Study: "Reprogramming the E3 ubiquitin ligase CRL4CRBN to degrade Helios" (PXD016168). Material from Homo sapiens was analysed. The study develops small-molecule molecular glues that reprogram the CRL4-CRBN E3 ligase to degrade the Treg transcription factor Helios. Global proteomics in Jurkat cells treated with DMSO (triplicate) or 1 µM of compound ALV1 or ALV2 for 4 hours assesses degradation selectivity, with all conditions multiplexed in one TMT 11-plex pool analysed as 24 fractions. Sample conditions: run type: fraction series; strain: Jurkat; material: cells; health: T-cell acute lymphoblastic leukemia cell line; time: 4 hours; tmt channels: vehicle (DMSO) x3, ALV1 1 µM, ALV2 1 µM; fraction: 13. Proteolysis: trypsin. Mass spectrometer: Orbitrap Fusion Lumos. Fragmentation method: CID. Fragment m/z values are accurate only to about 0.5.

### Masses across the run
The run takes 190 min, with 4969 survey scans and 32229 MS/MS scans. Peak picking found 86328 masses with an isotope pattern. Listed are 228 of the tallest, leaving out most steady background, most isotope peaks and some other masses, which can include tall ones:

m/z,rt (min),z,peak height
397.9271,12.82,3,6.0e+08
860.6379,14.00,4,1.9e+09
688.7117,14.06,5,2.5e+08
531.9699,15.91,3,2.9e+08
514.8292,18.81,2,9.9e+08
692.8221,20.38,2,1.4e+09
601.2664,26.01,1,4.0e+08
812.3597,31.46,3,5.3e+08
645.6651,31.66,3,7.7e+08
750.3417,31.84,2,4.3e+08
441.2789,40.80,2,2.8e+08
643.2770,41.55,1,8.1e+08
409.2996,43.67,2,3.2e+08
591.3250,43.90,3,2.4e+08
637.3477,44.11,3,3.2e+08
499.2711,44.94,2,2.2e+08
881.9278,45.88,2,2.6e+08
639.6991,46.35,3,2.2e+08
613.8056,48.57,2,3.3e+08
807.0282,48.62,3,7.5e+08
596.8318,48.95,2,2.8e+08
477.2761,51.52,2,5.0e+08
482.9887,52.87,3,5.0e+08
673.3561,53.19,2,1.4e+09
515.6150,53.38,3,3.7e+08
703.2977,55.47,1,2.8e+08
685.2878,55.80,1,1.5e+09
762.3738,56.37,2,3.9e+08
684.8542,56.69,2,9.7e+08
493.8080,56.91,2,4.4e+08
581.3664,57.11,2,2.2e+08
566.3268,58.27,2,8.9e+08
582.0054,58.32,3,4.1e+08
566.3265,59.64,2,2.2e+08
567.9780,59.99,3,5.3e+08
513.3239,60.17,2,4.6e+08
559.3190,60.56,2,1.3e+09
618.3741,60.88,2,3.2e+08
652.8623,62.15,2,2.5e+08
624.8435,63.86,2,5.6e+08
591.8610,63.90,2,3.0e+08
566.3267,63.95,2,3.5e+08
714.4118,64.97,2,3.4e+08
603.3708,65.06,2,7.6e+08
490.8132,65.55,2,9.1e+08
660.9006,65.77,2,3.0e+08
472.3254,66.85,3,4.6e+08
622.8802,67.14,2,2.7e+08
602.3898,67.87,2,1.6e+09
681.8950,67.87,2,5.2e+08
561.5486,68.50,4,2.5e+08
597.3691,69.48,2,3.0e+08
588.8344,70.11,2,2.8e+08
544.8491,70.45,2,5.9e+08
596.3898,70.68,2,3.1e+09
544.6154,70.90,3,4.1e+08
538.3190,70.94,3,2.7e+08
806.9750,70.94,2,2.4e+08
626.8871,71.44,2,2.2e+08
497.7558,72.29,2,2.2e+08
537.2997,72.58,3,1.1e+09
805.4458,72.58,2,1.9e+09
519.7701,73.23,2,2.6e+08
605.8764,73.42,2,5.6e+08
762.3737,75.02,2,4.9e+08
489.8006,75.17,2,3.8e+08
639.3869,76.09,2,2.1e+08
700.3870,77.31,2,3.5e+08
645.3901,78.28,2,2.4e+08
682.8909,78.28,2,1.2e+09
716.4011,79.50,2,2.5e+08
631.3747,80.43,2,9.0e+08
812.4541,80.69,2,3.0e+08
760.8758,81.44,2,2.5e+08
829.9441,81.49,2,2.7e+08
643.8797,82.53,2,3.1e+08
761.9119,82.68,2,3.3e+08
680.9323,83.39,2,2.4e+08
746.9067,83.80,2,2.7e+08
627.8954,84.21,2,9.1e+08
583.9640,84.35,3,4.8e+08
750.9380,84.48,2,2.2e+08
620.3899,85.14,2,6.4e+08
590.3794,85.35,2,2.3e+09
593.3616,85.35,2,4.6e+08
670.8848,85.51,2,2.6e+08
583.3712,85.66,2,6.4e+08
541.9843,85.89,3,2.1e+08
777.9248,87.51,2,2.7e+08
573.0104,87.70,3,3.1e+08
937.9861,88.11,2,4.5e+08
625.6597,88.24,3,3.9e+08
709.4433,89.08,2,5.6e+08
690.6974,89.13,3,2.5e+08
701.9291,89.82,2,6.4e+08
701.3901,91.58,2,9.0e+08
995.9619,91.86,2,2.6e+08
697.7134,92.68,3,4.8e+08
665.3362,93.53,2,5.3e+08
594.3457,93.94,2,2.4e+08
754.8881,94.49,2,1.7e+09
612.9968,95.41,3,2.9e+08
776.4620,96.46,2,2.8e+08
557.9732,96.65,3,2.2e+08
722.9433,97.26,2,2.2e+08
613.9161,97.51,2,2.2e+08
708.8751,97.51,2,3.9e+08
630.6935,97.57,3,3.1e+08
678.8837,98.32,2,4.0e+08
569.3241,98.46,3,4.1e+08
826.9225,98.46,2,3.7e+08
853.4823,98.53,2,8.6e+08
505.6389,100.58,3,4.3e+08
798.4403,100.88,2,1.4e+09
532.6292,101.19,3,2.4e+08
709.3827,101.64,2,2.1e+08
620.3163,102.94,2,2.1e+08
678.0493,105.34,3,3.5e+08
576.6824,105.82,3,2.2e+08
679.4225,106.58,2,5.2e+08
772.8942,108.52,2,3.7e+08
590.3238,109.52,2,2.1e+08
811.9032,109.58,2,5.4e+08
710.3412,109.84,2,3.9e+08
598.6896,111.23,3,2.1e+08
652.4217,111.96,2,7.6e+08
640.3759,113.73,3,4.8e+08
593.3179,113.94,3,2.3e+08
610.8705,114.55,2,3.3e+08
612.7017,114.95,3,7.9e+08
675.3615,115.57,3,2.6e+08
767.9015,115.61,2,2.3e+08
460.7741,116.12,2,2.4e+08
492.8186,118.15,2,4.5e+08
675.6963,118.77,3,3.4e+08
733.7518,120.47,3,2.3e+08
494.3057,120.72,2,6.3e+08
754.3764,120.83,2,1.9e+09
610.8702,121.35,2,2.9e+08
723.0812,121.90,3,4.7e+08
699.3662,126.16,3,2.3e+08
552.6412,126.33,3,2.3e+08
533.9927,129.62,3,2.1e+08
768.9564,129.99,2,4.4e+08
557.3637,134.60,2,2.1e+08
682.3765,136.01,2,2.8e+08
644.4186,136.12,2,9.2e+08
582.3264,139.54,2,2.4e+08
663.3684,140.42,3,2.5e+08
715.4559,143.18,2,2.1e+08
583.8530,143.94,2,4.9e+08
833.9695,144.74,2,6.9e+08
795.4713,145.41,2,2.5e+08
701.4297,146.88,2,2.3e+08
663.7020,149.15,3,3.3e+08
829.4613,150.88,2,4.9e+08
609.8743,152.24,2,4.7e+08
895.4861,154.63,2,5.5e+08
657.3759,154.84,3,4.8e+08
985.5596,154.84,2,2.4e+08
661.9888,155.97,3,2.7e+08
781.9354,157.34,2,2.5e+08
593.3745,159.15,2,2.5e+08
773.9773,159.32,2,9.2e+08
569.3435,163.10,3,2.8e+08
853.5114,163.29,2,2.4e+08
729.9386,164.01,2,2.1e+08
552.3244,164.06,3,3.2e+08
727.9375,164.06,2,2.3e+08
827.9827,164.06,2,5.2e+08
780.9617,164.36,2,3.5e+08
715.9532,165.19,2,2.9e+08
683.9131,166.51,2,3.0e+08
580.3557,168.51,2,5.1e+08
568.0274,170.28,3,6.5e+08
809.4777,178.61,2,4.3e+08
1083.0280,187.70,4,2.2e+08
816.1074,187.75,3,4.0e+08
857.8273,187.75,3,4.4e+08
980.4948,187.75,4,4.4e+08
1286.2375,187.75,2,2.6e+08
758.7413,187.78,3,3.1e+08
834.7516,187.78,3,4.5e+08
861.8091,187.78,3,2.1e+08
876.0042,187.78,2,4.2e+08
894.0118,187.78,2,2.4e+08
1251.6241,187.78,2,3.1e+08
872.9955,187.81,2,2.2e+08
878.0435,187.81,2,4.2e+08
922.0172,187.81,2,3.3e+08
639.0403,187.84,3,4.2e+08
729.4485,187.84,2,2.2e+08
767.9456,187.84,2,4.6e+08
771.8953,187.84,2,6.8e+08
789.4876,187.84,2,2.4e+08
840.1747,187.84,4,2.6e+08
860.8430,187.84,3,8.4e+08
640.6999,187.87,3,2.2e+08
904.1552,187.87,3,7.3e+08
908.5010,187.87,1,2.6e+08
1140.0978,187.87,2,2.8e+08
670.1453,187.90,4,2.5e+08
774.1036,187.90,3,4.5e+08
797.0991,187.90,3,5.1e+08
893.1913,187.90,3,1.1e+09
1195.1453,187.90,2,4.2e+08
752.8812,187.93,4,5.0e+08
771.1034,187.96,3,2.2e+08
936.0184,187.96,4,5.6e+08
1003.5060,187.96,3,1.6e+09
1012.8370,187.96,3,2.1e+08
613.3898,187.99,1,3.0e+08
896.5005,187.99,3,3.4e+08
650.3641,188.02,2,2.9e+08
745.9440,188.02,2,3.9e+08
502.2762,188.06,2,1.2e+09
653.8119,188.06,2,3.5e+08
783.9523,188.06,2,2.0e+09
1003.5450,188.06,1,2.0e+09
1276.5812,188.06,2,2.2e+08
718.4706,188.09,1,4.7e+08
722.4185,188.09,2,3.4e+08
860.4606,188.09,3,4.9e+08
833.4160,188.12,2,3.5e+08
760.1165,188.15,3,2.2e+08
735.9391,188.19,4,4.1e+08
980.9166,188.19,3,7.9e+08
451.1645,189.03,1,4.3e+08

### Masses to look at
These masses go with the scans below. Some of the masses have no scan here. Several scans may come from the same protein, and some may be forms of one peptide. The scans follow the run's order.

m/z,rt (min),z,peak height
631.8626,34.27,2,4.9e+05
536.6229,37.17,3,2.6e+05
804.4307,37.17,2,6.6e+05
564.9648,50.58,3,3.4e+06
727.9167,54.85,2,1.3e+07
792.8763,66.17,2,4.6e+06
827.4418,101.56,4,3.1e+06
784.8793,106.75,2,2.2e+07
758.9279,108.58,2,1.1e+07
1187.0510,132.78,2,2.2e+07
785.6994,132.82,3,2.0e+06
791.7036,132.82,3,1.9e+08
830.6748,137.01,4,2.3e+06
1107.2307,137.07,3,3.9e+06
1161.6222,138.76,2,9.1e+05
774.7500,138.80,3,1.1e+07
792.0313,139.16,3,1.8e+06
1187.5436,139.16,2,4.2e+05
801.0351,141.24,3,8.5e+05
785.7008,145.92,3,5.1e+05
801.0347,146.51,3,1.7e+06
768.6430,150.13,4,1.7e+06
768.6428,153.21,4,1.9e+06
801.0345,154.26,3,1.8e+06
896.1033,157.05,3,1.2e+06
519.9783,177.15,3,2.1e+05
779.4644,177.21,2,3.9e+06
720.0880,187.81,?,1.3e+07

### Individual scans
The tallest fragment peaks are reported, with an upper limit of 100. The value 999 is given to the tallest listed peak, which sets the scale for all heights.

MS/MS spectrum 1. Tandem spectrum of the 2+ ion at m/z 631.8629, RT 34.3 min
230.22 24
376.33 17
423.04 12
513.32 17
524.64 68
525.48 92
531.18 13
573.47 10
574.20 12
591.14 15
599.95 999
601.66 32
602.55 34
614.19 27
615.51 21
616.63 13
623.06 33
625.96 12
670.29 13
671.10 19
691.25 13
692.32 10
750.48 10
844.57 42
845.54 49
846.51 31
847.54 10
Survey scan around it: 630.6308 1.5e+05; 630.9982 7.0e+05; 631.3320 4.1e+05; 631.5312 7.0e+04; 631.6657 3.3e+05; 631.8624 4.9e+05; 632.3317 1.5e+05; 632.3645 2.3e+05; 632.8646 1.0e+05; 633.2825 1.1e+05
First choice: [TMT6plex]-GPELM[Oxidation]NK[TMT6plex]
Certainty: 0.90
From: ATPase family gene 2 protein homolog A (AFG2A, Q8NB90)
Fragment matches: [(623.06, "prec-H2O++")]

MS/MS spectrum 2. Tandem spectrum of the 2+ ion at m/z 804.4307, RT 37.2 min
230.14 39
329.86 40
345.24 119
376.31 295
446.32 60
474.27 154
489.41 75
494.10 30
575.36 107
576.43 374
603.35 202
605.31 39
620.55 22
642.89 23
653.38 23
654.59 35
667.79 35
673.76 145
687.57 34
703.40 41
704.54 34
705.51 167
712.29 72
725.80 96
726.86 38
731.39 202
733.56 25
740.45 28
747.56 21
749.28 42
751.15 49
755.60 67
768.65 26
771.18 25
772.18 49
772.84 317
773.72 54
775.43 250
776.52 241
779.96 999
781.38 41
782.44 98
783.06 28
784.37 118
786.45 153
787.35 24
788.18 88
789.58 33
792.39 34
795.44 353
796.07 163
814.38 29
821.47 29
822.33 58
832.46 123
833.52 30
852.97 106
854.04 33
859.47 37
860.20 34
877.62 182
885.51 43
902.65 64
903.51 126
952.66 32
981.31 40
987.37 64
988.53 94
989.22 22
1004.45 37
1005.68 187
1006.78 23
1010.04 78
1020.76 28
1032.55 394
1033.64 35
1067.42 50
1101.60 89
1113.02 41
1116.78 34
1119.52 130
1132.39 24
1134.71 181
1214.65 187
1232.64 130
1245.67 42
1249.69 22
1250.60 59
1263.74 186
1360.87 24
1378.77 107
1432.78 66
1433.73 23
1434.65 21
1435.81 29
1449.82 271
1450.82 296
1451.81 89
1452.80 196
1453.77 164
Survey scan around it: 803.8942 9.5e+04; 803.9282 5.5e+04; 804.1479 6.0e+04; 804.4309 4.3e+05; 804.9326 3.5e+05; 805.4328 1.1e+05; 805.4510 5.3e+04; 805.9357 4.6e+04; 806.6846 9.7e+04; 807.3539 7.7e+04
First choice: [TMT6plex]-DEEQTAESIK[TMT6plex]
Certainty: 0.99
From: DNA replication licensing factor MCM6 (MCM6, Q14566)
Fragment matches: [(376.31, "y1"), (489.41, "y2"), (576.43, "y3"), (705.51, "y4"), (776.52, "y5"), (877.62, "y6"), (1005.68, "y7"), (1134.71, "y8"), (1263.74, "y9"), (345.24, "b1"), (474.27, "b2"), (603.35, "b3"), (731.39, "b4"), (832.46, "b5"), (903.51, "b6"), (1032.55, "b7"), (1119.52, "b8"), (1232.64, "b9"), (687.57, "y4-H2O"), (988.53, "y7-NH3"), (1245.67, "y9-H2O"), (814.38, "b5-H2O"), (885.51, "b6-H2O"), (1101.60, "b8-H2O"), (1214.65, "b9-H2O"), (446.32, "a2"), (575.36, "a3"), (703.40, "a4"), (795.44, "prec-H2O++"), (833.52, "b5 13C"), (1006.78, "y7 13C"), (1033.64, "b7 13C")]

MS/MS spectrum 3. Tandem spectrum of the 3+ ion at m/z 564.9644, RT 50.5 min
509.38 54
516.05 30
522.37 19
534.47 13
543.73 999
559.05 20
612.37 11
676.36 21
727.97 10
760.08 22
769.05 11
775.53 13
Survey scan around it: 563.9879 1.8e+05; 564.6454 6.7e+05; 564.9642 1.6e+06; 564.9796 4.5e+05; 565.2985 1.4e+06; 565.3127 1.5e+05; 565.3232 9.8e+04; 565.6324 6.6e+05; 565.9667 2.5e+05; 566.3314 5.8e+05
First choice: [TMT6plex]-LM[Oxidation]ADVVEEETRR
Certainty: 0.90
From: mRNA-decapping enzyme 1A (DCP1A, Q9NPI6)
Fragment matches: [(509.38, "y8++"), (676.36, "b4"), (760.08, "b11++")]

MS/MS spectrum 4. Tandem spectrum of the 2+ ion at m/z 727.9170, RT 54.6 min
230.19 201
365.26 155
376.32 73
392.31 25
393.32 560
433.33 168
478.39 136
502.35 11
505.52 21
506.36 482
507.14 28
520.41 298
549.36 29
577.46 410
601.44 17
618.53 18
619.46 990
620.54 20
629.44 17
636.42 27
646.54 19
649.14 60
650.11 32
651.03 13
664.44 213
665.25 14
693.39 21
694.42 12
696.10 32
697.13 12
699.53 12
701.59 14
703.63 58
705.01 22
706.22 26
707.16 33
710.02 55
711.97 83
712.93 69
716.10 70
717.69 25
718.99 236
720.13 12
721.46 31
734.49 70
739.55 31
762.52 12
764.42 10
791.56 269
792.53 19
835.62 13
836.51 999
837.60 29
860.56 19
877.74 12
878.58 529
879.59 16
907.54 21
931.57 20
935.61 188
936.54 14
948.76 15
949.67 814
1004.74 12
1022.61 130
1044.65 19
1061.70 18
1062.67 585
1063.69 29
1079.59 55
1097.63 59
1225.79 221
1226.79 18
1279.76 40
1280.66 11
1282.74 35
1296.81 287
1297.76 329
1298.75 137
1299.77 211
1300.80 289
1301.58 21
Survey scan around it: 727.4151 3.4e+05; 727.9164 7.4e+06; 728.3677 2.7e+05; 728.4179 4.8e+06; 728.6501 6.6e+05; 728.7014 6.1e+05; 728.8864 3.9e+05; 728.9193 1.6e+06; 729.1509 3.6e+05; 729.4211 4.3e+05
First choice: [TMT6plex]-YIASGDVSGK[TMT6plex]
Certainty: 0.99
From: WD repeat-containing protein 1 (WDR1, O75083)
Fragment matches: [(376.32, "y1"), (433.33, "y2"), (520.41, "y3"), (619.46, "y4"), (734.49, "y5"), (791.56, "y6"), (878.58, "y7"), (949.67, "y8"), (1062.67, "y9"), (393.32, "b1"), (506.36, "b2"), (577.46, "b3"), (664.44, "b4"), (721.46, "b5"), (836.51, "b6"), (935.61, "b7"), (1022.61, "b8"), (1079.59, "b9"), (365.26, "a1"), (478.39, "a2"), (549.36, "a3"), (636.42, "a4"), (693.39, "a5"), (907.54, "a7"), (718.99, "prec-H2O++"), (620.54, "y4 13C"), (665.25, "b4 13C"), (792.53, "y6 13C"), (837.60, "b6 13C"), (879.59, "y7 13C"), (936.54, "b7 13C"), (1063.69, "y9 13C")]

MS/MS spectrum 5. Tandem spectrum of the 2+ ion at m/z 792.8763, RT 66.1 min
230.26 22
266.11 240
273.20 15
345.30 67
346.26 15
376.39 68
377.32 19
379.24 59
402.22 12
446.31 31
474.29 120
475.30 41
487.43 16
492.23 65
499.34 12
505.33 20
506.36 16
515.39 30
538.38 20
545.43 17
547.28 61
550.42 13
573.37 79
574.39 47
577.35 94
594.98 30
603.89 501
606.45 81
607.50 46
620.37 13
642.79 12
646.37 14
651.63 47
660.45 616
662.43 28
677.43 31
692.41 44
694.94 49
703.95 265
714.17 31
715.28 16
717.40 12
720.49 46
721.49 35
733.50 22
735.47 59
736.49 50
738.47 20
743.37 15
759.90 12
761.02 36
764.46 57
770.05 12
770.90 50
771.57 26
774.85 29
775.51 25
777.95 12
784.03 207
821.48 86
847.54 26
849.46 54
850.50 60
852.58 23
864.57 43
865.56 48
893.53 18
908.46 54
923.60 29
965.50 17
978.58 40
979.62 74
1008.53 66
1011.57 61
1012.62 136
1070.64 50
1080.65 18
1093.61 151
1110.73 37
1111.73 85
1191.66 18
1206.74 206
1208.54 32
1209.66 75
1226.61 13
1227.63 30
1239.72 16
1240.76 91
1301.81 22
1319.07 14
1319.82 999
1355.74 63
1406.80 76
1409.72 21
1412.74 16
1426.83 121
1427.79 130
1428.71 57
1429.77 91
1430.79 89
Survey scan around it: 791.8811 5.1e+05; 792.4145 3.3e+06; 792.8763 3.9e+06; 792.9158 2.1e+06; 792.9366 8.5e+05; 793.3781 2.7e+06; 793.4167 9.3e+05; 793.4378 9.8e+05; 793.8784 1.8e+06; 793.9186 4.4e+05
First choice: [TMT6plex]-M[Oxidation]TVDESGQLISC[Carbamidomethyl]
Certainty: 0.99
From: WD repeat-containing protein 1 (WDR1, O75083)
Fragment matches: [(266.11, "y2"), (379.24, "y3"), (492.23, "y4"), (677.43, "y6"), (764.46, "y7"), (1008.53, "y9"), (1208.54, "y11"), (577.35, "b3"), (692.41, "b4"), (821.48, "b5"), (908.46, "b6"), (1093.61, "b8"), (1206.74, "b9"), (1319.82, "b10"), (1406.80, "b11"), (474.29, "y4-H2O"), (660.45, "y6-NH3"), (1301.81, "b10-H2O"), (784.03, "prec-H2O++"), (475.30, "y4-H2O 13C")]

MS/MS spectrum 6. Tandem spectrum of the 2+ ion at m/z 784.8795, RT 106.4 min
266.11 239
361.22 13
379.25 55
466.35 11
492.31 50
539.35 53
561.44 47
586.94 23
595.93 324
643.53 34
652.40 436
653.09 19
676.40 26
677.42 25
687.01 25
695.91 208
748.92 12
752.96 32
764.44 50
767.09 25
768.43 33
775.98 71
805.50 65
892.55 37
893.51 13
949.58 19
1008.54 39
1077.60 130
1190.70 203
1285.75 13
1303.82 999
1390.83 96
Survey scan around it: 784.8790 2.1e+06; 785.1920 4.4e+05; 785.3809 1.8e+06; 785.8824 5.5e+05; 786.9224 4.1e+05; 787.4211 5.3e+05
Relative to scan 5, this peptide measures about 15.99 Da lighter. Recurring here: that scan's y2, y3, y4, y7 and y9. Moved by the same mass: scan 5's b3 to 561.44, b4 to 676.40, b5 to 805.50, b6 to 892.55, b8 to 1077.60.
First choice: [TMT6plex]-MTVDESGQLISC[Carbamidomethyl]
Certainty: 0.99
From: WD repeat-containing protein 1 (WDR1, O75083)
Fragment matches: [(266.11, "y2"), (379.25, "y3"), (492.31, "y4"), (764.44, "y7"), (1008.54, "y9"), (561.44, "b3"), (676.40, "b4"), (805.50, "b5"), (892.55, "b6"), (949.58, "b7"), (1077.60, "b8"), (1190.70, "b9"), (1303.82, "b10"), (1390.83, "b11"), (1285.75, "b10-H2O"), (775.98, "prec-H2O++")]

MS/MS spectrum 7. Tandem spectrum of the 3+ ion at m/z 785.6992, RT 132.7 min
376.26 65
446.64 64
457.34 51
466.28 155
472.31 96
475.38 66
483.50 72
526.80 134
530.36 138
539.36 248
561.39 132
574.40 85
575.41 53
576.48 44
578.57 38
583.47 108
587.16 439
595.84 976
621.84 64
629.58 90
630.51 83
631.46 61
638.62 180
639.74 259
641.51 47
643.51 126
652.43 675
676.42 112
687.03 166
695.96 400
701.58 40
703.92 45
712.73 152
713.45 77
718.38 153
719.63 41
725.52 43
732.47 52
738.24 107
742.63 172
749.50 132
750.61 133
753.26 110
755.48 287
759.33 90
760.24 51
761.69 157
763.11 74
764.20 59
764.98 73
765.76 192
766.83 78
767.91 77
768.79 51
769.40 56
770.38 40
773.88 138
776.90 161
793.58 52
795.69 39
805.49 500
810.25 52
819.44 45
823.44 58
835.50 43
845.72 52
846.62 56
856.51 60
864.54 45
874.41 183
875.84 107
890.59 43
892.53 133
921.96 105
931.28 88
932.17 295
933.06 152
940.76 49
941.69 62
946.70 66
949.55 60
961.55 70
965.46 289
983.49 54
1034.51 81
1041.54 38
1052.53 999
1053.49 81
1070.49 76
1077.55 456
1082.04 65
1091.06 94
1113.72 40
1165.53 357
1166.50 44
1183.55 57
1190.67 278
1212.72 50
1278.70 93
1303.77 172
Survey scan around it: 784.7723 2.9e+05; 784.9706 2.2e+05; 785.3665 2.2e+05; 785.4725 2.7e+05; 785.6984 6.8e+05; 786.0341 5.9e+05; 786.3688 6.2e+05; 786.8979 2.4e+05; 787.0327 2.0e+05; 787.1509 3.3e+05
First choice: no confident match

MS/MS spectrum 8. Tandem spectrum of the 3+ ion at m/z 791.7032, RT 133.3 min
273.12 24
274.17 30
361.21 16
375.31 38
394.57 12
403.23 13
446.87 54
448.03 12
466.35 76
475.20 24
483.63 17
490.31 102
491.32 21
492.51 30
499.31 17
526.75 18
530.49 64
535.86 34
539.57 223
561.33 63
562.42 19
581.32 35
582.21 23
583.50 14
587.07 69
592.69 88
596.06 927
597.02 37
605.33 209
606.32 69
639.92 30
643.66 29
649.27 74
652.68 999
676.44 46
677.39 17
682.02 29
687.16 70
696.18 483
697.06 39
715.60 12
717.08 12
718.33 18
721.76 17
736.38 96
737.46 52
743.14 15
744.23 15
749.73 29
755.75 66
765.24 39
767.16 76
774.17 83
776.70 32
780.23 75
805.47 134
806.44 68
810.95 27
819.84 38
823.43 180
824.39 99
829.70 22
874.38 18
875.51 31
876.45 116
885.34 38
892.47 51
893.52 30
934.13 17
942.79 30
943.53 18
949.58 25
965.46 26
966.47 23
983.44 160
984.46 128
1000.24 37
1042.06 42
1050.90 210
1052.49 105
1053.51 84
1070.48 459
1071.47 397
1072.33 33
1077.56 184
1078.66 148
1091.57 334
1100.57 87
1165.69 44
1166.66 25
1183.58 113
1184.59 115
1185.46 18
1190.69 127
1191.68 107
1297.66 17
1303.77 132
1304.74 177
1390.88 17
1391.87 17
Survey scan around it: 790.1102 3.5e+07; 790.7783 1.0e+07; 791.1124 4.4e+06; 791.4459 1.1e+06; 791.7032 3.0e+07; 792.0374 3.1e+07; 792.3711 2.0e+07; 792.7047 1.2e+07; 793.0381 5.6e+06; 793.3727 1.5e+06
Against scan 6, this peptide measures about 804.34 Da heavier. Shared peaks include scan 6's b3, b4, b5, b6, b7, b8, b9 and b10. Moved by the same mass: that scan's y2 to 1070.48 (y9 here), y3 to 1183.58 (y10 here).
First choice: [TMT6plex]-MTVDESGQLISC[Carbamidomethyl]SMDDTVR
Certainty: 0.99
From: WD repeat-containing protein 1 (WDR1, O75083)
Fragment matches: [(274.17, "y2"), (375.31, "y3"), (490.31, "y4"), (605.33, "y5"), (736.38, "y6"), (823.43, "y7"), (983.44, "y8"), (1070.48, "y9"), (535.86, "y9++"), (1183.58, "y10"), (592.69, "y10++"), (561.33, "b3"), (676.44, "b4"), (805.47, "b5"), (892.47, "b6"), (949.58, "b7"), (1077.56, "b8"), (539.57, "b8++"), (1190.69, "b9"), (596.06, "b9++"), (1303.77, "b10"), (652.68, "b10++"), (696.18, "b11++"), (1050.90, "b17++"), (965.46, "y8-H2O"), (1052.49, "y9-H2O"), (491.32, "y4 13C"), (562.42, "b3 13C"), (606.32, "y5 13C"), (677.39, "b4 13C"), (737.46, "y6 13C"), (824.39, "y7 13C"), (893.52, "b6 13C"), (984.46, "y8 13C"), (1053.51, "y9-H2O 13C"), (1078.66, "b8 13C"), (1191.68, "b9 13C")]

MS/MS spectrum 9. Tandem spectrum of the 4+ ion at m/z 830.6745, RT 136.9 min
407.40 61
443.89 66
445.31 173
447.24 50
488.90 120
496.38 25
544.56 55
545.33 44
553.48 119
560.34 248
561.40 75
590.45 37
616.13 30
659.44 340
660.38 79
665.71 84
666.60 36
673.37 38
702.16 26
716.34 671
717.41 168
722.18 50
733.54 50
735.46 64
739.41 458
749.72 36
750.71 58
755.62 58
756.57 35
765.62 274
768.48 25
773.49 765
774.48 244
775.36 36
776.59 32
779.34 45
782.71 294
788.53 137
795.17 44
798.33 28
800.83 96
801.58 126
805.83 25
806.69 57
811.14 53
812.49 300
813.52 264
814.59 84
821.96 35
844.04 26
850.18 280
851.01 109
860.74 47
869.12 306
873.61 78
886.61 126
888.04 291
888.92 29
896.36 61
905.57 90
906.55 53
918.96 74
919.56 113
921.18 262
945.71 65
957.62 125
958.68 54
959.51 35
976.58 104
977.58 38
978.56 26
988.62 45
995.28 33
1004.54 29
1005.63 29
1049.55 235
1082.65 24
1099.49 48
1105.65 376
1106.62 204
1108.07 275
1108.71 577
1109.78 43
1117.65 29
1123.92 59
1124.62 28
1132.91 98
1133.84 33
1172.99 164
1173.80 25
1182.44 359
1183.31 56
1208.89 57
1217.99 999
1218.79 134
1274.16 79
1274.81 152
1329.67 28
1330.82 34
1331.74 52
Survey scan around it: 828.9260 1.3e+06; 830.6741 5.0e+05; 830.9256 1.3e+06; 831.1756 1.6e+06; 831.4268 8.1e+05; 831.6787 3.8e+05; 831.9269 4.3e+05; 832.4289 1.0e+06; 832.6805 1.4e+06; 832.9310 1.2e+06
First choice: [TMT6plex]-SIDNPGYEPEVVAVHPGGDTVAIGGVDGNVR
Certainty: 0.99
From: WD repeat-containing protein 1 (WDR1, O75083)
Fragment matches: [(445.31, "y4"), (560.34, "y5"), (716.34, "y7"), (773.49, "y8"), (886.61, "y9"), (957.62, "y10"), (1329.67, "y14"), (665.71, "y14++"), (811.14, "y17++"), (945.71, "y20++"), (1108.07, "y23++"), (976.58, "b7"), (488.90, "b7++"), (1105.65, "b8"), (553.48, "b8++"), (1331.74, "b10"), (765.62, "b12++"), (1132.91, "b20++"), (1182.44, "b21++"), (1217.99, "b22++"), (659.44, "y6 or b4"), (739.41, "y23+++ or b5-NH3"), (561.40, "y5 13C"), (717.41, "y7 13C"), (774.48, "y8 13C"), (958.68, "y10 13C"), (977.58, "b7 13C"), (1106.62, "b8 13C")]

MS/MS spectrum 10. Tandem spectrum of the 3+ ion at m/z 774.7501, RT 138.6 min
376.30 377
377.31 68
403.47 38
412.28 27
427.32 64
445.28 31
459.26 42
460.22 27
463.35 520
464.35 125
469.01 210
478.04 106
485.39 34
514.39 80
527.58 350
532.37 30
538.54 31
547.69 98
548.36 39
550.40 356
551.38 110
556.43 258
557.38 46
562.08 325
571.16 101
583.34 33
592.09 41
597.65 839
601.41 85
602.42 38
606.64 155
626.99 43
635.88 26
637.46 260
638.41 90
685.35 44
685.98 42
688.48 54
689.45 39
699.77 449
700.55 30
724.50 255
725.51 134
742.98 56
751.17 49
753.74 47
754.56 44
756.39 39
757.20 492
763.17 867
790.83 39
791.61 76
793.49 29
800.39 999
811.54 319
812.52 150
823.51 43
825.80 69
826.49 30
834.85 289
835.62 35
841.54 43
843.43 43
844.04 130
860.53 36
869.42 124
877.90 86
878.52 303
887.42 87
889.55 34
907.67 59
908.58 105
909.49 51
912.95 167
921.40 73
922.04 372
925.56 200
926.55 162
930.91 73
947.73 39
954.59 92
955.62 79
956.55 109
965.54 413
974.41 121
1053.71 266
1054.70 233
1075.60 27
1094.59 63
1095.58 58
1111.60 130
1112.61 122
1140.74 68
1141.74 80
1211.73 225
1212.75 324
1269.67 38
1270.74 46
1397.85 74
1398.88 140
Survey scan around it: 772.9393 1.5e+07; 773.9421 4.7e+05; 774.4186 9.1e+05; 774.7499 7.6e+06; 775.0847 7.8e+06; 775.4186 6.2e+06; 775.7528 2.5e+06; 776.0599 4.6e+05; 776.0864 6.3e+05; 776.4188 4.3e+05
First choice: [TMT6plex]-PGTAPTSLVSAWNSSSSSK[TMT6plex]
Certainty: 0.99
From: E3 ubiquitin-protein ligase ZNF598 (ZNF598, Q86UK7)
Fragment matches: [(376.30, "y1"), (463.35, "y2"), (550.40, "y3"), (637.46, "y4"), (724.50, "y5"), (811.54, "y6"), (925.56, "y7"), (1111.60, "y8"), (592.09, "y9++"), (1269.67, "y10"), (485.39, "b3"), (556.43, "b4"), (841.54, "b7"), (954.59, "b8"), (478.04, "b8++"), (1053.71, "b9"), (527.58, "b9++"), (1140.74, "b10"), (571.16, "b10++"), (1211.73, "b11"), (606.64, "b11++"), (1397.85, "b12"), (699.77, "b12++"), (800.39, "b14++"), (887.42, "b16++"), (974.41, "b18++"), (532.37, "y3-H2O"), (793.49, "y6-H2O"), (908.58, "y7-NH3"), (1094.59, "y8-NH3"), (823.51, "b7-H2O"), (562.08, "b10-H2O++"), (597.65, "b11-H2O++"), (377.31, "y1 13C"), (464.35, "y2 13C"), (551.38, "y3 13C"), (557.38, "b4 13C"), (638.41, "y4 13C"), (725.51, "y5 13C"), (812.52, "y6 13C"), (909.49, "y7-NH3 13C")]

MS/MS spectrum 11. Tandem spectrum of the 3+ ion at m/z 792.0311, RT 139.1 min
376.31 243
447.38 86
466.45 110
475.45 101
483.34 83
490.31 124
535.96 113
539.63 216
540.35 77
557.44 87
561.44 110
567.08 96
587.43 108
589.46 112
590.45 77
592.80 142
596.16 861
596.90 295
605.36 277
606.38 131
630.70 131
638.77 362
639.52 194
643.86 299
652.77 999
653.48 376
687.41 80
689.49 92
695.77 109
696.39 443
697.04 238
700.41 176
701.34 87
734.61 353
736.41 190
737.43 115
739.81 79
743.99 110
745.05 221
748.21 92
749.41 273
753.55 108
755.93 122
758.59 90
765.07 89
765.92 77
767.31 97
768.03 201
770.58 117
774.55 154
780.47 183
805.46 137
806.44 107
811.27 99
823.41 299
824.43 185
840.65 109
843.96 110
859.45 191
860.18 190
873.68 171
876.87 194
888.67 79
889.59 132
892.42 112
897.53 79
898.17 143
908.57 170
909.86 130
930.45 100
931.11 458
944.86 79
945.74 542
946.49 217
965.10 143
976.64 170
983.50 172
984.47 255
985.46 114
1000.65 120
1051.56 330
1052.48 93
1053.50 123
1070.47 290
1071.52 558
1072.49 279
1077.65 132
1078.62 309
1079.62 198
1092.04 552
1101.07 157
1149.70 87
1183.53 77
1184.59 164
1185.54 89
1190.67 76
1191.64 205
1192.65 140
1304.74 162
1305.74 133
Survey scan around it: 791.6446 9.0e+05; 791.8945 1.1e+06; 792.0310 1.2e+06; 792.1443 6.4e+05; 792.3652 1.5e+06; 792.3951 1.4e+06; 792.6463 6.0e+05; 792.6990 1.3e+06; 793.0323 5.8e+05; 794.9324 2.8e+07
Relative to scan 8, this peptide measures about 0.98 Da heavier. Shared peaks include scan 8's y4, y5, y6, y7, y8, y9, y9++ and y10.
First choice: [TMT6plex]-MTVDESGQ[Deamidated]LISC[Carbamidomethyl]SMDDTVR
Certainty: 0.95
From: WD repeat-containing protein 1 (WDR1, O75083)
Fragment matches: [(490.31, "y4"), (605.36, "y5"), (736.41, "y6"), (823.41, "y7"), (983.50, "y8"), (1070.47, "y9"), (535.96, "y9++"), (1183.53, "y10"), (561.44, "b3"), (805.46, "b5"), (892.42, "b6"), (1078.62, "b8"), (1191.64, "b9"), (596.16, "b9++"), (1304.74, "b10"), (652.77, "b10++"), (696.39, "b11++"), (1000.65, "b16++"), (606.38, "y5 13C"), (737.43, "y6 13C"), (824.43, "y7 13C"), (1079.62, "b8 13C"), (1192.65, "b9 13C"), (1305.74, "b10 13C")]

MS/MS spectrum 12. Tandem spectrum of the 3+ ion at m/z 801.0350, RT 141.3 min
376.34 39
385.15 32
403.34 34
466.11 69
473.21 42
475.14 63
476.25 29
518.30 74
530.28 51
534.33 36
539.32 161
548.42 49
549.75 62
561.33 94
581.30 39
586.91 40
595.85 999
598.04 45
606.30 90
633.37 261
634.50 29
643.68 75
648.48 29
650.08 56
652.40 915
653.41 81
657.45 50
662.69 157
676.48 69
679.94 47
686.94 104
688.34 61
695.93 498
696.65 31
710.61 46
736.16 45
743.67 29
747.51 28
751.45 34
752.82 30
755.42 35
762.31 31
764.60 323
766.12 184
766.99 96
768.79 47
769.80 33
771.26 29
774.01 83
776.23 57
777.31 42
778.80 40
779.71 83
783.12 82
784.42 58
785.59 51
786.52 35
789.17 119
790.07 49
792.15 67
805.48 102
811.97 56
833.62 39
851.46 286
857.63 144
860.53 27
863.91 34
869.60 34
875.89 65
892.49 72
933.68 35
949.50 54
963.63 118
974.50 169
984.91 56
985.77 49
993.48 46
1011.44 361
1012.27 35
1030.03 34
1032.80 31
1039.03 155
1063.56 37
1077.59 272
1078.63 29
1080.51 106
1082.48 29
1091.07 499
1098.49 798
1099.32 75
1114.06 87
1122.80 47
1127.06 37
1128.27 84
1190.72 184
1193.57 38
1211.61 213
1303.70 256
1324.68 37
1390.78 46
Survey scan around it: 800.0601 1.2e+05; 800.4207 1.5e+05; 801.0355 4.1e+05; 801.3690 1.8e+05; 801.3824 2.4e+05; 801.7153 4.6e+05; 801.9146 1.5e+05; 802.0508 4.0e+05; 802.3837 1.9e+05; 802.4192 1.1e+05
Compared with scan 8, this peptide measures about 28.00 Da heavier. The peaks in common include that scan's b7, b8, b8++, b9, b9++, b10, b10++ and b11++. Moved by the same mass: scan 8's y3 to 403.34, y4 to 518.30, y5 to 633.37, y6 to 764.60, y7 to 851.46.
First choice: [TMT6plex]-MTVDESGQLISC[Carbamidomethyl]SMDDT[Formyl]VR
Certainty: 0.85
Alternatives: another sequence or form [0.15]
From: WD repeat-containing protein 1 (WDR1, O75083)
Fragment matches: [(403.34, "y3"), (518.30, "y4"), (633.37, "y5"), (764.60, "y6"), (851.46, "y7"), (1011.44, "y8"), (1098.49, "y9"), (549.75, "y9++"), (1211.61, "y10"), (606.30, "y10++"), (1324.68, "y11"), (662.69, "y11++"), (755.42, "y13++"), (561.33, "b3"), (676.48, "b4"), (805.48, "b5"), (892.49, "b6"), (949.50, "b7"), (1077.59, "b8"), (539.32, "b8++"), (1190.72, "b9"), (595.85, "b9++"), (1303.70, "b10"), (652.40, "b10++"), (1390.78, "b11"), (695.93, "b11++"), (1114.06, "b18++"), (993.48, "y8-H2O"), (1080.51, "y9-H2O"), (686.94, "b11-H2O++"), (634.50, "y5 13C"), (1012.27, "y8 13C"), (1078.63, "b8 13C"), (1099.32, "y9 13C")]

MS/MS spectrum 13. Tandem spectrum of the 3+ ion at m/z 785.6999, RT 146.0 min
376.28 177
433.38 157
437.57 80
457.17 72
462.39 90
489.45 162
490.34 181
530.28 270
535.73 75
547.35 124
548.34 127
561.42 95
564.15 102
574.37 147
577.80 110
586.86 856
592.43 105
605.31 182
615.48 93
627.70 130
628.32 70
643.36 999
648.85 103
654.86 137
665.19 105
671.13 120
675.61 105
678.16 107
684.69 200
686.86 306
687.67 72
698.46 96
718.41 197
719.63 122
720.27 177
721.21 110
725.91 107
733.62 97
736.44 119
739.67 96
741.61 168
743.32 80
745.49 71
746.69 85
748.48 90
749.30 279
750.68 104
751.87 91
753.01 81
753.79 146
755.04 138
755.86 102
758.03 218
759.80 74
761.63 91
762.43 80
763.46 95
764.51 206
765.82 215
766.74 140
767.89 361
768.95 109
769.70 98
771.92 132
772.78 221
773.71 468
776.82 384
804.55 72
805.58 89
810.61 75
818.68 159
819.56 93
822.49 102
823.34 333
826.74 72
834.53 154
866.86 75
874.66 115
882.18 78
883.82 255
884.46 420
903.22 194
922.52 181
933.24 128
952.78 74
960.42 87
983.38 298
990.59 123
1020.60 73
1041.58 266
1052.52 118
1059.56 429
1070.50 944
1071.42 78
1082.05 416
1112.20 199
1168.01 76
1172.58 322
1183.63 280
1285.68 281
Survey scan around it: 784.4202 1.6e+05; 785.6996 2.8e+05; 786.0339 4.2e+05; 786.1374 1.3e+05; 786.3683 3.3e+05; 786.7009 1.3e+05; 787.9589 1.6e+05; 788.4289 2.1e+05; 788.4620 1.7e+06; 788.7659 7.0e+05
First choice: [TMT6plex]-MTVDES[Dehydrated]GQLISC[Carbamidomethyl]SMDDTVR
Certainty: 0.40
Alternatives: [TMT6plex]-MTVD[Dehydrated]ESGQLISC[Carbamidomethyl]SMDDTVR [0.30]; [TMT6plex]-MTVDE[Dehydrated]SGQLISC[Carbamidomethyl]SMDDTVR [0.10]; another sequence or form [0.20]
Too few site-determining ions to place the modification firmly.
From: WD repeat-containing protein 1 (WDR1, O75083)
Fragment matches for the leading candidate: [(490.34, "y4"), (605.31, "y5"), (736.44, "y6"), (823.34, "y7"), (983.38, "y8"), (1070.50, "y9"), (535.73, "y9++"), (592.43, "y10++"), (648.85, "y11++"), (741.61, "y13++"), (561.42, "b3"), (1059.56, "b8"), (1172.58, "b9"), (586.86, "b9++"), (1285.68, "b10"), (643.36, "b10++"), (686.86, "b11++"), (810.61, "b13++"), (866.86, "b14-H2O++"), (1082.05, "b18-H2O++"), (1041.58, "b17++ or b8-H2O"), (1071.42, "y9 13C")]

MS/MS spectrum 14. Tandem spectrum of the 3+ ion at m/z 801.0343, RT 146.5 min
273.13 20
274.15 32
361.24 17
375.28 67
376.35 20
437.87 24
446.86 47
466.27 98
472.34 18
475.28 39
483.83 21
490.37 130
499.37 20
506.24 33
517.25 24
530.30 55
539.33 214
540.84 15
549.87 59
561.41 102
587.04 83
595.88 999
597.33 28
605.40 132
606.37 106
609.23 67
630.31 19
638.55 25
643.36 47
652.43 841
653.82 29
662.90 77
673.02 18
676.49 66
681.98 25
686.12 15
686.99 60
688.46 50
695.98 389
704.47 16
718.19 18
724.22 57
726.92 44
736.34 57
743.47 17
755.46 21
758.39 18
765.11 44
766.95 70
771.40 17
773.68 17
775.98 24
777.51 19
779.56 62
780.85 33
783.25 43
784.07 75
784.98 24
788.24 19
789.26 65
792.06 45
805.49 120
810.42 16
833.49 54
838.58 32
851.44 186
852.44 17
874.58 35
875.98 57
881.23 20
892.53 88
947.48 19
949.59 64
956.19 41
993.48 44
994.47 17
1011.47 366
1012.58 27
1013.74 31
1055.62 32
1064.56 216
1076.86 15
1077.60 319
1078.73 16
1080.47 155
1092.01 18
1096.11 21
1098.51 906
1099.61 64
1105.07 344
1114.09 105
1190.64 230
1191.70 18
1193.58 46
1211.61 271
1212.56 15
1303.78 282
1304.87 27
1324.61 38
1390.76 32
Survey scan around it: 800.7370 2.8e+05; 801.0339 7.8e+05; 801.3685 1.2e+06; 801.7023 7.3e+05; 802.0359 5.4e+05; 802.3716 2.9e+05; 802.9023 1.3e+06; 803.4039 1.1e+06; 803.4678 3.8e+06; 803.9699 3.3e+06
Same precursor as scan 12, but 5 min later. A modification may sit on another residue here, which would move the fragments between the two sites. The peaks in common include that scan's y7, y8, y9, y9++, y10, y11, y11++ and y13++.
First choice: [TMT6plex]-MTVDESGQLISC[Carbamidomethyl]S[Formyl]MDDTVR
Certainty: 0.90
From: WD repeat-containing protein 1 (WDR1, O75083)
Fragment matches: [(375.28, "y3"), (490.37, "y4"), (605.40, "y5"), (736.34, "y6"), (851.44, "y7"), (1011.47, "y8"), (506.24, "y8++"), (1098.51, "y9"), (549.87, "y9++"), (1211.61, "y10"), (1324.61, "y11"), (662.90, "y11++"), (726.92, "y12++"), (755.46, "y13++"), (561.41, "b3"), (676.49, "b4"), (805.49, "b5"), (892.53, "b6"), (949.59, "b7"), (1077.60, "b8"), (539.33, "b8++"), (1190.64, "b9"), (595.88, "b9++"), (1303.78, "b10"), (652.43, "b10++"), (1390.76, "b11"), (695.98, "b11++"), (775.98, "b12++"), (1064.56, "b17++"), (1114.09, "b18++"), (993.48, "y8-H2O"), (1080.47, "y9-H2O"), (1193.58, "y10-H2O"), (874.58, "b6-H2O"), (587.04, "b9-H2O++"), (686.99, "b11-H2O++"), (1105.07, "b18-H2O++"), (376.35, "y3 13C"), (852.44, "y7 13C"), (994.47, "y8-H2O 13C"), (1012.58, "y8 13C"), (1078.73, "b8 13C"), (1099.61, "y9 13C"), (1191.70, "b9 13C"), (1212.56, "y10 13C"), (1304.87, "b10 13C")]

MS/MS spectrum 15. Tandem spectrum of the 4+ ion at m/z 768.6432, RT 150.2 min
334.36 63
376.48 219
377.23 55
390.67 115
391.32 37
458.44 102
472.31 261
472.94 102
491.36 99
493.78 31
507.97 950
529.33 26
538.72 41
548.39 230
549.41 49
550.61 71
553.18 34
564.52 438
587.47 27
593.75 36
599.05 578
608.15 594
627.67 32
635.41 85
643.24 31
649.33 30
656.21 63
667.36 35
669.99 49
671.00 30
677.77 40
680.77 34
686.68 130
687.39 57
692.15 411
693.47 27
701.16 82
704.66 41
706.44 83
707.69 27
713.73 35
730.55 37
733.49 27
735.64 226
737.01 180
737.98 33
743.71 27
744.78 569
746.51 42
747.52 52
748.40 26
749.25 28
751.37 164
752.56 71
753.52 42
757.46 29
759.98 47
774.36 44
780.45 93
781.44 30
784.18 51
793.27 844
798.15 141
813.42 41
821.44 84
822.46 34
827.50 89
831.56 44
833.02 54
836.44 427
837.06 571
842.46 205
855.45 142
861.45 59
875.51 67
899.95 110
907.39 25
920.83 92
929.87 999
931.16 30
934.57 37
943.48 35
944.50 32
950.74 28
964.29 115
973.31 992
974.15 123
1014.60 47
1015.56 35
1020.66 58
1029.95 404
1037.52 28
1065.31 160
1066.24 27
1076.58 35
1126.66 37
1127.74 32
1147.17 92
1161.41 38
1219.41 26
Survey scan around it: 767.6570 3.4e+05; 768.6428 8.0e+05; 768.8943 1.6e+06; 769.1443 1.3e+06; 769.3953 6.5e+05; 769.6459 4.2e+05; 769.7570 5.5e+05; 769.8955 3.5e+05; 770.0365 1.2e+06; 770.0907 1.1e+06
First choice: [TMT6plex]-AHDGGIYAISWSPDSTHLLS[Formyl]ASGDK[TMT6plex]
Certainty: 0.85
Alternatives: another sequence or form [0.15]
From: WD repeat-containing protein 1 (WDR1, O75083)
Fragment matches: [(376.48, "y1"), (491.36, "y2"), (548.39, "y3"), (635.41, "y4"), (706.44, "y5"), (821.44, "y6"), (934.57, "y7"), (836.44, "y14++"), (929.87, "y15++"), (973.31, "y16++"), (1029.95, "y17++"), (1065.31, "y18++"), (553.18, "b3"), (667.36, "b5"), (780.45, "b6"), (390.67, "b6++"), (943.48, "b7"), (472.31, "b7++"), (1014.60, "b8"), (507.97, "b8++"), (564.52, "b9++"), (608.15, "b10++"), (701.16, "b11++"), (751.37, "b19+++"), (827.50, "y14-H2O++"), (686.68, "y17+++ or y11++"), (735.64, "b12-H2O++ or y12-H2O++"), (744.78, "y12++ or b12++"), (793.27, "y13++ or b13++"), (549.41, "y3 13C"), (781.44, "b6 13C"), (822.46, "y6 13C"), (1015.56, "b8 13C")]

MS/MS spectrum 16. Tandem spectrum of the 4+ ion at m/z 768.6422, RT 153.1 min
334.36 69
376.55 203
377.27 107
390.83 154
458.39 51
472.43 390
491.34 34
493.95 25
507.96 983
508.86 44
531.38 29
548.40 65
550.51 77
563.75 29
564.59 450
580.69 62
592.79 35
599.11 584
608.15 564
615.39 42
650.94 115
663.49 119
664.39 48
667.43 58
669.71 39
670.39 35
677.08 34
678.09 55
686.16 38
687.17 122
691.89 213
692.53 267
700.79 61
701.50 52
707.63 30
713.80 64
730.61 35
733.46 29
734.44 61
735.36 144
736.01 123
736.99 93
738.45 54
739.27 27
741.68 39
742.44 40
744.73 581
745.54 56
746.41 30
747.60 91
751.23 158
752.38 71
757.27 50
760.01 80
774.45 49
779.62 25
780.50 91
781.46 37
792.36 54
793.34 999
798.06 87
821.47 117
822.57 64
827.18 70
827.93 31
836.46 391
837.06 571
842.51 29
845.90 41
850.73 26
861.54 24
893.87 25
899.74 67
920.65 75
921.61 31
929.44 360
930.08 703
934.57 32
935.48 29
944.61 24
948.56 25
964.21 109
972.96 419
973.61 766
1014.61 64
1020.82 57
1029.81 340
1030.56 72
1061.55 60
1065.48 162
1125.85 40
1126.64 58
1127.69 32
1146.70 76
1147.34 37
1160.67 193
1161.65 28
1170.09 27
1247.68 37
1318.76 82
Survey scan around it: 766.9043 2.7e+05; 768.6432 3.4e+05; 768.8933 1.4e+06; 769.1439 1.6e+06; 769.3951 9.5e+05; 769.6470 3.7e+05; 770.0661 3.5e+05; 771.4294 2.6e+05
The same precursor as scan 15, but 3 min later. A modification may sit on another residue here, which would move the fragments between the two sites. Recurring here: scan 15's y3, y6, y7, y14++, y15++, y16++, y17++ and y18++.
First choice: [TMT6plex]-AHDGGIYAISWSPDSTHLLSAS[Formyl]GDK[TMT6plex]
Certainty: 0.85
Alternatives: another sequence or form [0.15]
From: WD repeat-containing protein 1 (WDR1, O75083)
Fragment matches: [(491.34, "y2"), (548.40, "y3"), (663.49, "y4"), (734.44, "y5"), (821.47, "y6"), (934.57, "y7"), (836.46, "y14++"), (929.44, "y15++"), (972.96, "y16++"), (1029.81, "y17++"), (1065.48, "y18++"), (1146.70, "y19++"), (667.43, "b5"), (780.50, "b6"), (390.83, "b6++"), (472.43, "b7++"), (1014.61, "b8"), (507.96, "b8++"), (564.59, "b9++"), (608.15, "b10++"), (751.23, "b19+++"), (964.21, "y16-H2O++"), (1160.67, "b20-H2O++"), (687.17, "y11++ or y17+++"), (735.36, "b12-H2O++ or y12-H2O++"), (744.73, "y12++ or b12++"), (793.34, "y13++ or b13++"), (664.39, "y4 13C"), (781.46, "b6 13C"), (822.57, "y6 13C")]

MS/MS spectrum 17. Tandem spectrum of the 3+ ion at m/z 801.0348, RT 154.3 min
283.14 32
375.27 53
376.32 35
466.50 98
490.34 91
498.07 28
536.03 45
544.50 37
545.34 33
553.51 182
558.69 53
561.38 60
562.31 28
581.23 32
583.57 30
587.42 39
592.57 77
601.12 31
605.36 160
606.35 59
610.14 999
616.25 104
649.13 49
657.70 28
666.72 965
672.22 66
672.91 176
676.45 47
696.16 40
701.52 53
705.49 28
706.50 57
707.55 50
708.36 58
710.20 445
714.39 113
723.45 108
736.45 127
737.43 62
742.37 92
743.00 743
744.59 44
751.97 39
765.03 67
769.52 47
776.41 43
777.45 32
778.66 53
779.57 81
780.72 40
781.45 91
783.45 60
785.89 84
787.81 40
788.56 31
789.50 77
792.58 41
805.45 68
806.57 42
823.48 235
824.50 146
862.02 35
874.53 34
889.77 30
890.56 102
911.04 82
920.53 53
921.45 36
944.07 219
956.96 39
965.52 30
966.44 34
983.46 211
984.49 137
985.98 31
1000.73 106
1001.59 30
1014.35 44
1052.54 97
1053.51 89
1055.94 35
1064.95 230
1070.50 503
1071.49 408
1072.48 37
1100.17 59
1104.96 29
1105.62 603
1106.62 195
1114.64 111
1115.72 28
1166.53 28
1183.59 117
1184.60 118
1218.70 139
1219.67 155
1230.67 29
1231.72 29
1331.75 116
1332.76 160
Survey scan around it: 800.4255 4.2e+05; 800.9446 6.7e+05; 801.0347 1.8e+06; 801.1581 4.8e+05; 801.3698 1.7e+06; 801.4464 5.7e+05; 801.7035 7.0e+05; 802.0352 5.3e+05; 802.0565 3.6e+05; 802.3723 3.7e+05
Same precursor as scan 14, but 8 min later. A modification may sit on another residue here, which would move the fragments between the two sites. Recurring here: scan 14's b3, b4, b17++, y3, y4, y5 and y6.
First choice: [TMT6plex]-MTVDES[Formyl]GQLISC[Carbamidomethyl]SMDDTVR
Certainty: 0.85
Alternatives: another sequence or form [0.15]
From: WD repeat-containing protein 1 (WDR1, O75083)
Fragment matches: [(375.27, "y3"), (490.34, "y4"), (605.36, "y5"), (736.45, "y6"), (823.48, "y7"), (983.46, "y8"), (1070.50, "y9"), (1183.59, "y10"), (561.38, "b3"), (676.45, "b4"), (920.53, "b6"), (1105.62, "b8"), (553.51, "b8++"), (1218.70, "b9"), (610.14, "b9++"), (1331.75, "b10"), (666.72, "b10++"), (710.20, "b11++"), (1064.95, "b17++"), (966.44, "y8-NH3"), (562.31, "b3 13C"), (606.35, "y5 13C"), (737.43, "y6 13C"), (824.50, "y7 13C"), (921.45, "b6 13C"), (984.49, "y8 13C"), (1071.49, "y9 13C"), (1106.62, "b8 13C")]

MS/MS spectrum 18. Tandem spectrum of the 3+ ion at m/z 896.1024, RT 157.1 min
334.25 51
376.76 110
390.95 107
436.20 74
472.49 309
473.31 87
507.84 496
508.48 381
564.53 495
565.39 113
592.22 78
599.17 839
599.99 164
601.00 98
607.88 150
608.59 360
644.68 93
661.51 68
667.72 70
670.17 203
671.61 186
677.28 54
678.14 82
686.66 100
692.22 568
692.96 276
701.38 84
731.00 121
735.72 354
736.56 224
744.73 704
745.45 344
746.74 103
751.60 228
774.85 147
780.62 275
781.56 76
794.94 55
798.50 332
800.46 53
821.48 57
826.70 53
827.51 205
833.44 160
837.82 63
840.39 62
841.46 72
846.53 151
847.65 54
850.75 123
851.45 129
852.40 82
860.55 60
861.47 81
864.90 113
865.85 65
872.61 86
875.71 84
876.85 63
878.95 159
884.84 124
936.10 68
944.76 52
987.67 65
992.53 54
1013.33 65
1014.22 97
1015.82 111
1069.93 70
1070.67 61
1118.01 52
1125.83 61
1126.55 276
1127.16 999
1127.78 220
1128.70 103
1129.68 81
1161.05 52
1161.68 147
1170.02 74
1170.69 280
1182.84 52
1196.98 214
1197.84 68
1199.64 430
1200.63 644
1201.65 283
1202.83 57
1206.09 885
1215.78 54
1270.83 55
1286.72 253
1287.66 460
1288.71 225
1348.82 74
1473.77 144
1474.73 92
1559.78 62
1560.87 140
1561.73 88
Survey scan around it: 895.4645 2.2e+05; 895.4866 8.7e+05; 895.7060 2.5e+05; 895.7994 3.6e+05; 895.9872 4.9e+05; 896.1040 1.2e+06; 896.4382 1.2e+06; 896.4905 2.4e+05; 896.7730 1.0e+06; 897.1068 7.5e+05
Relative to scan 16, this peptide measures about 385.25 Da lighter. Shared peaks include that scan's b6++, b7++, b8++, b9++ and b10++. Moved by the same mass, divided by the ion's charge: scan 16's y6 to 436.20 (y5 here), y18++ to 872.61 (y17++ here).
First choice: [TMT6plex]-AHDGGIYAISWSPDSTHLLSASGD
Certainty: 0.99
From: WD repeat-containing protein 1 (WDR1, O75083)
Fragment matches: [(436.20, "y5"), (987.67, "y10"), (1199.64, "y12"), (1286.72, "y13"), (1559.78, "y15"), (872.61, "y17++"), (334.25, "b5++"), (390.95, "b6++"), (472.49, "b7++"), (507.84, "b8++"), (564.53, "b9++"), (607.88, "b10++"), (744.73, "b12++"), (850.75, "b14++"), (944.76, "b16++"), (1013.33, "b17++"), (1069.93, "b18++"), (1126.55, "b19++"), (1170.02, "b20++"), (735.72, "b12-H2O++"), (841.46, "b14-H2O++"), (780.62, "y15++ or b6")]

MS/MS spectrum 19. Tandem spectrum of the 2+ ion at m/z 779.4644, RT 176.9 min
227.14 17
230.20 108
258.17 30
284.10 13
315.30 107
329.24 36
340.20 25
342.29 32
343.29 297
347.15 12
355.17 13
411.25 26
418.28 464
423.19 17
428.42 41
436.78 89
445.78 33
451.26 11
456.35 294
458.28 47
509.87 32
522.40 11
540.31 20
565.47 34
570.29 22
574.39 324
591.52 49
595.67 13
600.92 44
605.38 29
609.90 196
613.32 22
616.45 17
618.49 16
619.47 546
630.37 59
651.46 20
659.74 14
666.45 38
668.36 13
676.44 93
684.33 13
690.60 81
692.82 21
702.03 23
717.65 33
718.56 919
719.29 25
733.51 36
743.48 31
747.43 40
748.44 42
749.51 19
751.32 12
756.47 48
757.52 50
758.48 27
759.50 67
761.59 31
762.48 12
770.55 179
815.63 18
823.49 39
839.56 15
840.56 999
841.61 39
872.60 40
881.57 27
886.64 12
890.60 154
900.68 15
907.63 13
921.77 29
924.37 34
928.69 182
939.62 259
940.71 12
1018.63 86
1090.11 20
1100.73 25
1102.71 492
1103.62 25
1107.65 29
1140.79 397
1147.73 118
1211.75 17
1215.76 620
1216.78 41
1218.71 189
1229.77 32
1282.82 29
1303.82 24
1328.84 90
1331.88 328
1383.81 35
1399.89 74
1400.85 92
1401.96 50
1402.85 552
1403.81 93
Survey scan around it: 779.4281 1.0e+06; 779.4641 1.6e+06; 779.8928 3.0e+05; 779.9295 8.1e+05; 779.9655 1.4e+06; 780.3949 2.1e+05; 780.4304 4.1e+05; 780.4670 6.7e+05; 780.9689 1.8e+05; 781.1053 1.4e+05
First choice: [TMT6plex]-IIYVPLPDAATR
Certainty: 0.99
From: ATPase family gene 2 protein homolog A (AFG2A, Q8NB90)
Fragment matches: [(418.28, "y4"), (630.37, "y6"), (743.48, "y7"), (840.56, "y8"), (939.62, "y9"), (1102.71, "y10"), (1215.76, "y11"), (343.29, "b1"), (456.35, "b2"), (619.47, "b3"), (718.56, "b4"), (815.63, "b5"), (928.69, "b6"), (1140.79, "b8"), (1282.82, "b10"), (1383.81, "b11"), (258.17, "y2-H2O"), (329.24, "y3-H2O"), (613.32, "y6-NH3"), (823.49, "y8-NH3"), (315.30, "a1"), (428.42, "a2"), (591.52, "a3"), (690.60, "a4"), (770.55, "prec-H2O++"), (841.61, "y8 13C"), (940.71, "y9 13C"), (1103.62, "y10 13C"), (1216.78, "y11 13C")]

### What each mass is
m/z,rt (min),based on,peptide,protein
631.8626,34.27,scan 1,[TMT6plex]-GPELM[Oxidation]NK[TMT6plex],AFG2A
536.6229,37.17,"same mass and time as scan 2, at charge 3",[TMT6plex]-DEEQTAESIK[TMT6plex],MCM6
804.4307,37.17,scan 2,[TMT6plex]-DEEQTAESIK[TMT6plex],MCM6
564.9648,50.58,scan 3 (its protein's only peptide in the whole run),[TMT6plex]-LM[Oxidation]ADVVEEETRR,DCP1A (rests on one peptide)
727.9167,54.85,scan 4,[TMT6plex]-YIASGDVSGK[TMT6plex],WDR1
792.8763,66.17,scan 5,[TMT6plex]-M[Oxidation]TVDESGQLISC[Carbamidomethyl],WDR1
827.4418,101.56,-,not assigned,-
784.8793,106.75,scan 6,[TMT6plex]-MTVDESGQLISC[Carbamidomethyl],WDR1
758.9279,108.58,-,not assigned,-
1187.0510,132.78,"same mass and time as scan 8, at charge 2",[TMT6plex]-MTVDESGQLISC[Carbamidomethyl]SMDDTVR,WDR1
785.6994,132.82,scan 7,not assigned,-
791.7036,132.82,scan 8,[TMT6plex]-MTVDESGQLISC[Carbamidomethyl]SMDDTVR,WDR1
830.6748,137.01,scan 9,[TMT6plex]-SIDNPGYEPEVVAVHPGGDTVAIGGVDGNVR,WDR1
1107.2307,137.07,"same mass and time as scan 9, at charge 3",[TMT6plex]-SIDNPGYEPEVVAVHPGGDTVAIGGVDGNVR,WDR1
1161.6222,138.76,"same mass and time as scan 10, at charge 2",[TMT6plex]-PGTAPTSLVSAWNSSSSSK[TMT6plex],ZNF598
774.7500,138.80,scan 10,[TMT6plex]-PGTAPTSLVSAWNSSSSSK[TMT6plex],ZNF598
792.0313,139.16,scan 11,[TMT6plex]-MTVDESGQ[Deamidated]LISC[Carbamidomethyl]SMDDTVR,WDR1
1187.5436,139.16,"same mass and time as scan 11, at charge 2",[TMT6plex]-MTVDESGQ[Deamidated]LISC[Carbamidomethyl]SMDDTVR,WDR1
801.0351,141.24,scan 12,[TMT6plex]-MTVDESGQLISC[Carbamidomethyl]SMDDT[Formyl]VR,WDR1
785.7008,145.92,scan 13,[TMT6plex]-MTVDES[Dehydrated]GQLISC[Carbamidomethyl]SMDDTVR (site uncertain),WDR1
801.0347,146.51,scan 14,[TMT6plex]-MTVDESGQLISC[Carbamidomethyl]S[Formyl]MDDTVR,WDR1
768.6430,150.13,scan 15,[TMT6plex]-AHDGGIYAISWSPDSTHLLS[Formyl]ASGDK[TMT6plex],WDR1
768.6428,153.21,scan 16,[TMT6plex]-AHDGGIYAISWSPDSTHLLSAS[Formyl]GDK[TMT6plex],WDR1
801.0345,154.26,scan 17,[TMT6plex]-MTVDES[Formyl]GQLISC[Carbamidomethyl]SMDDTVR,WDR1
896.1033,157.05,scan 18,[TMT6plex]-AHDGGIYAISWSPDSTHLLSASGD,WDR1
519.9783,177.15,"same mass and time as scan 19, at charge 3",[TMT6plex]-IIYVPLPDAATR,AFG2A
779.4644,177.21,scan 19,[TMT6plex]-IIYVPLPDAATR,AFG2A
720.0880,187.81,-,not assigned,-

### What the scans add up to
- Scans 1 and 19: 2 peptides of ATPase family gene 2 protein homolog A (AFG2A, Q8NB90). These scans cover residues 694-700 and 791-802 of its 893 residues.
- Scans 4, 5, 6, 8, 9, 11, 12, 13, 14, 15, 16, 17 and 18: 6 peptides of WD repeat-containing protein 1 (WDR1, O75083). These scans cover residues 72-81, 232-256, 371-389 and 440-470 of its 606 residues.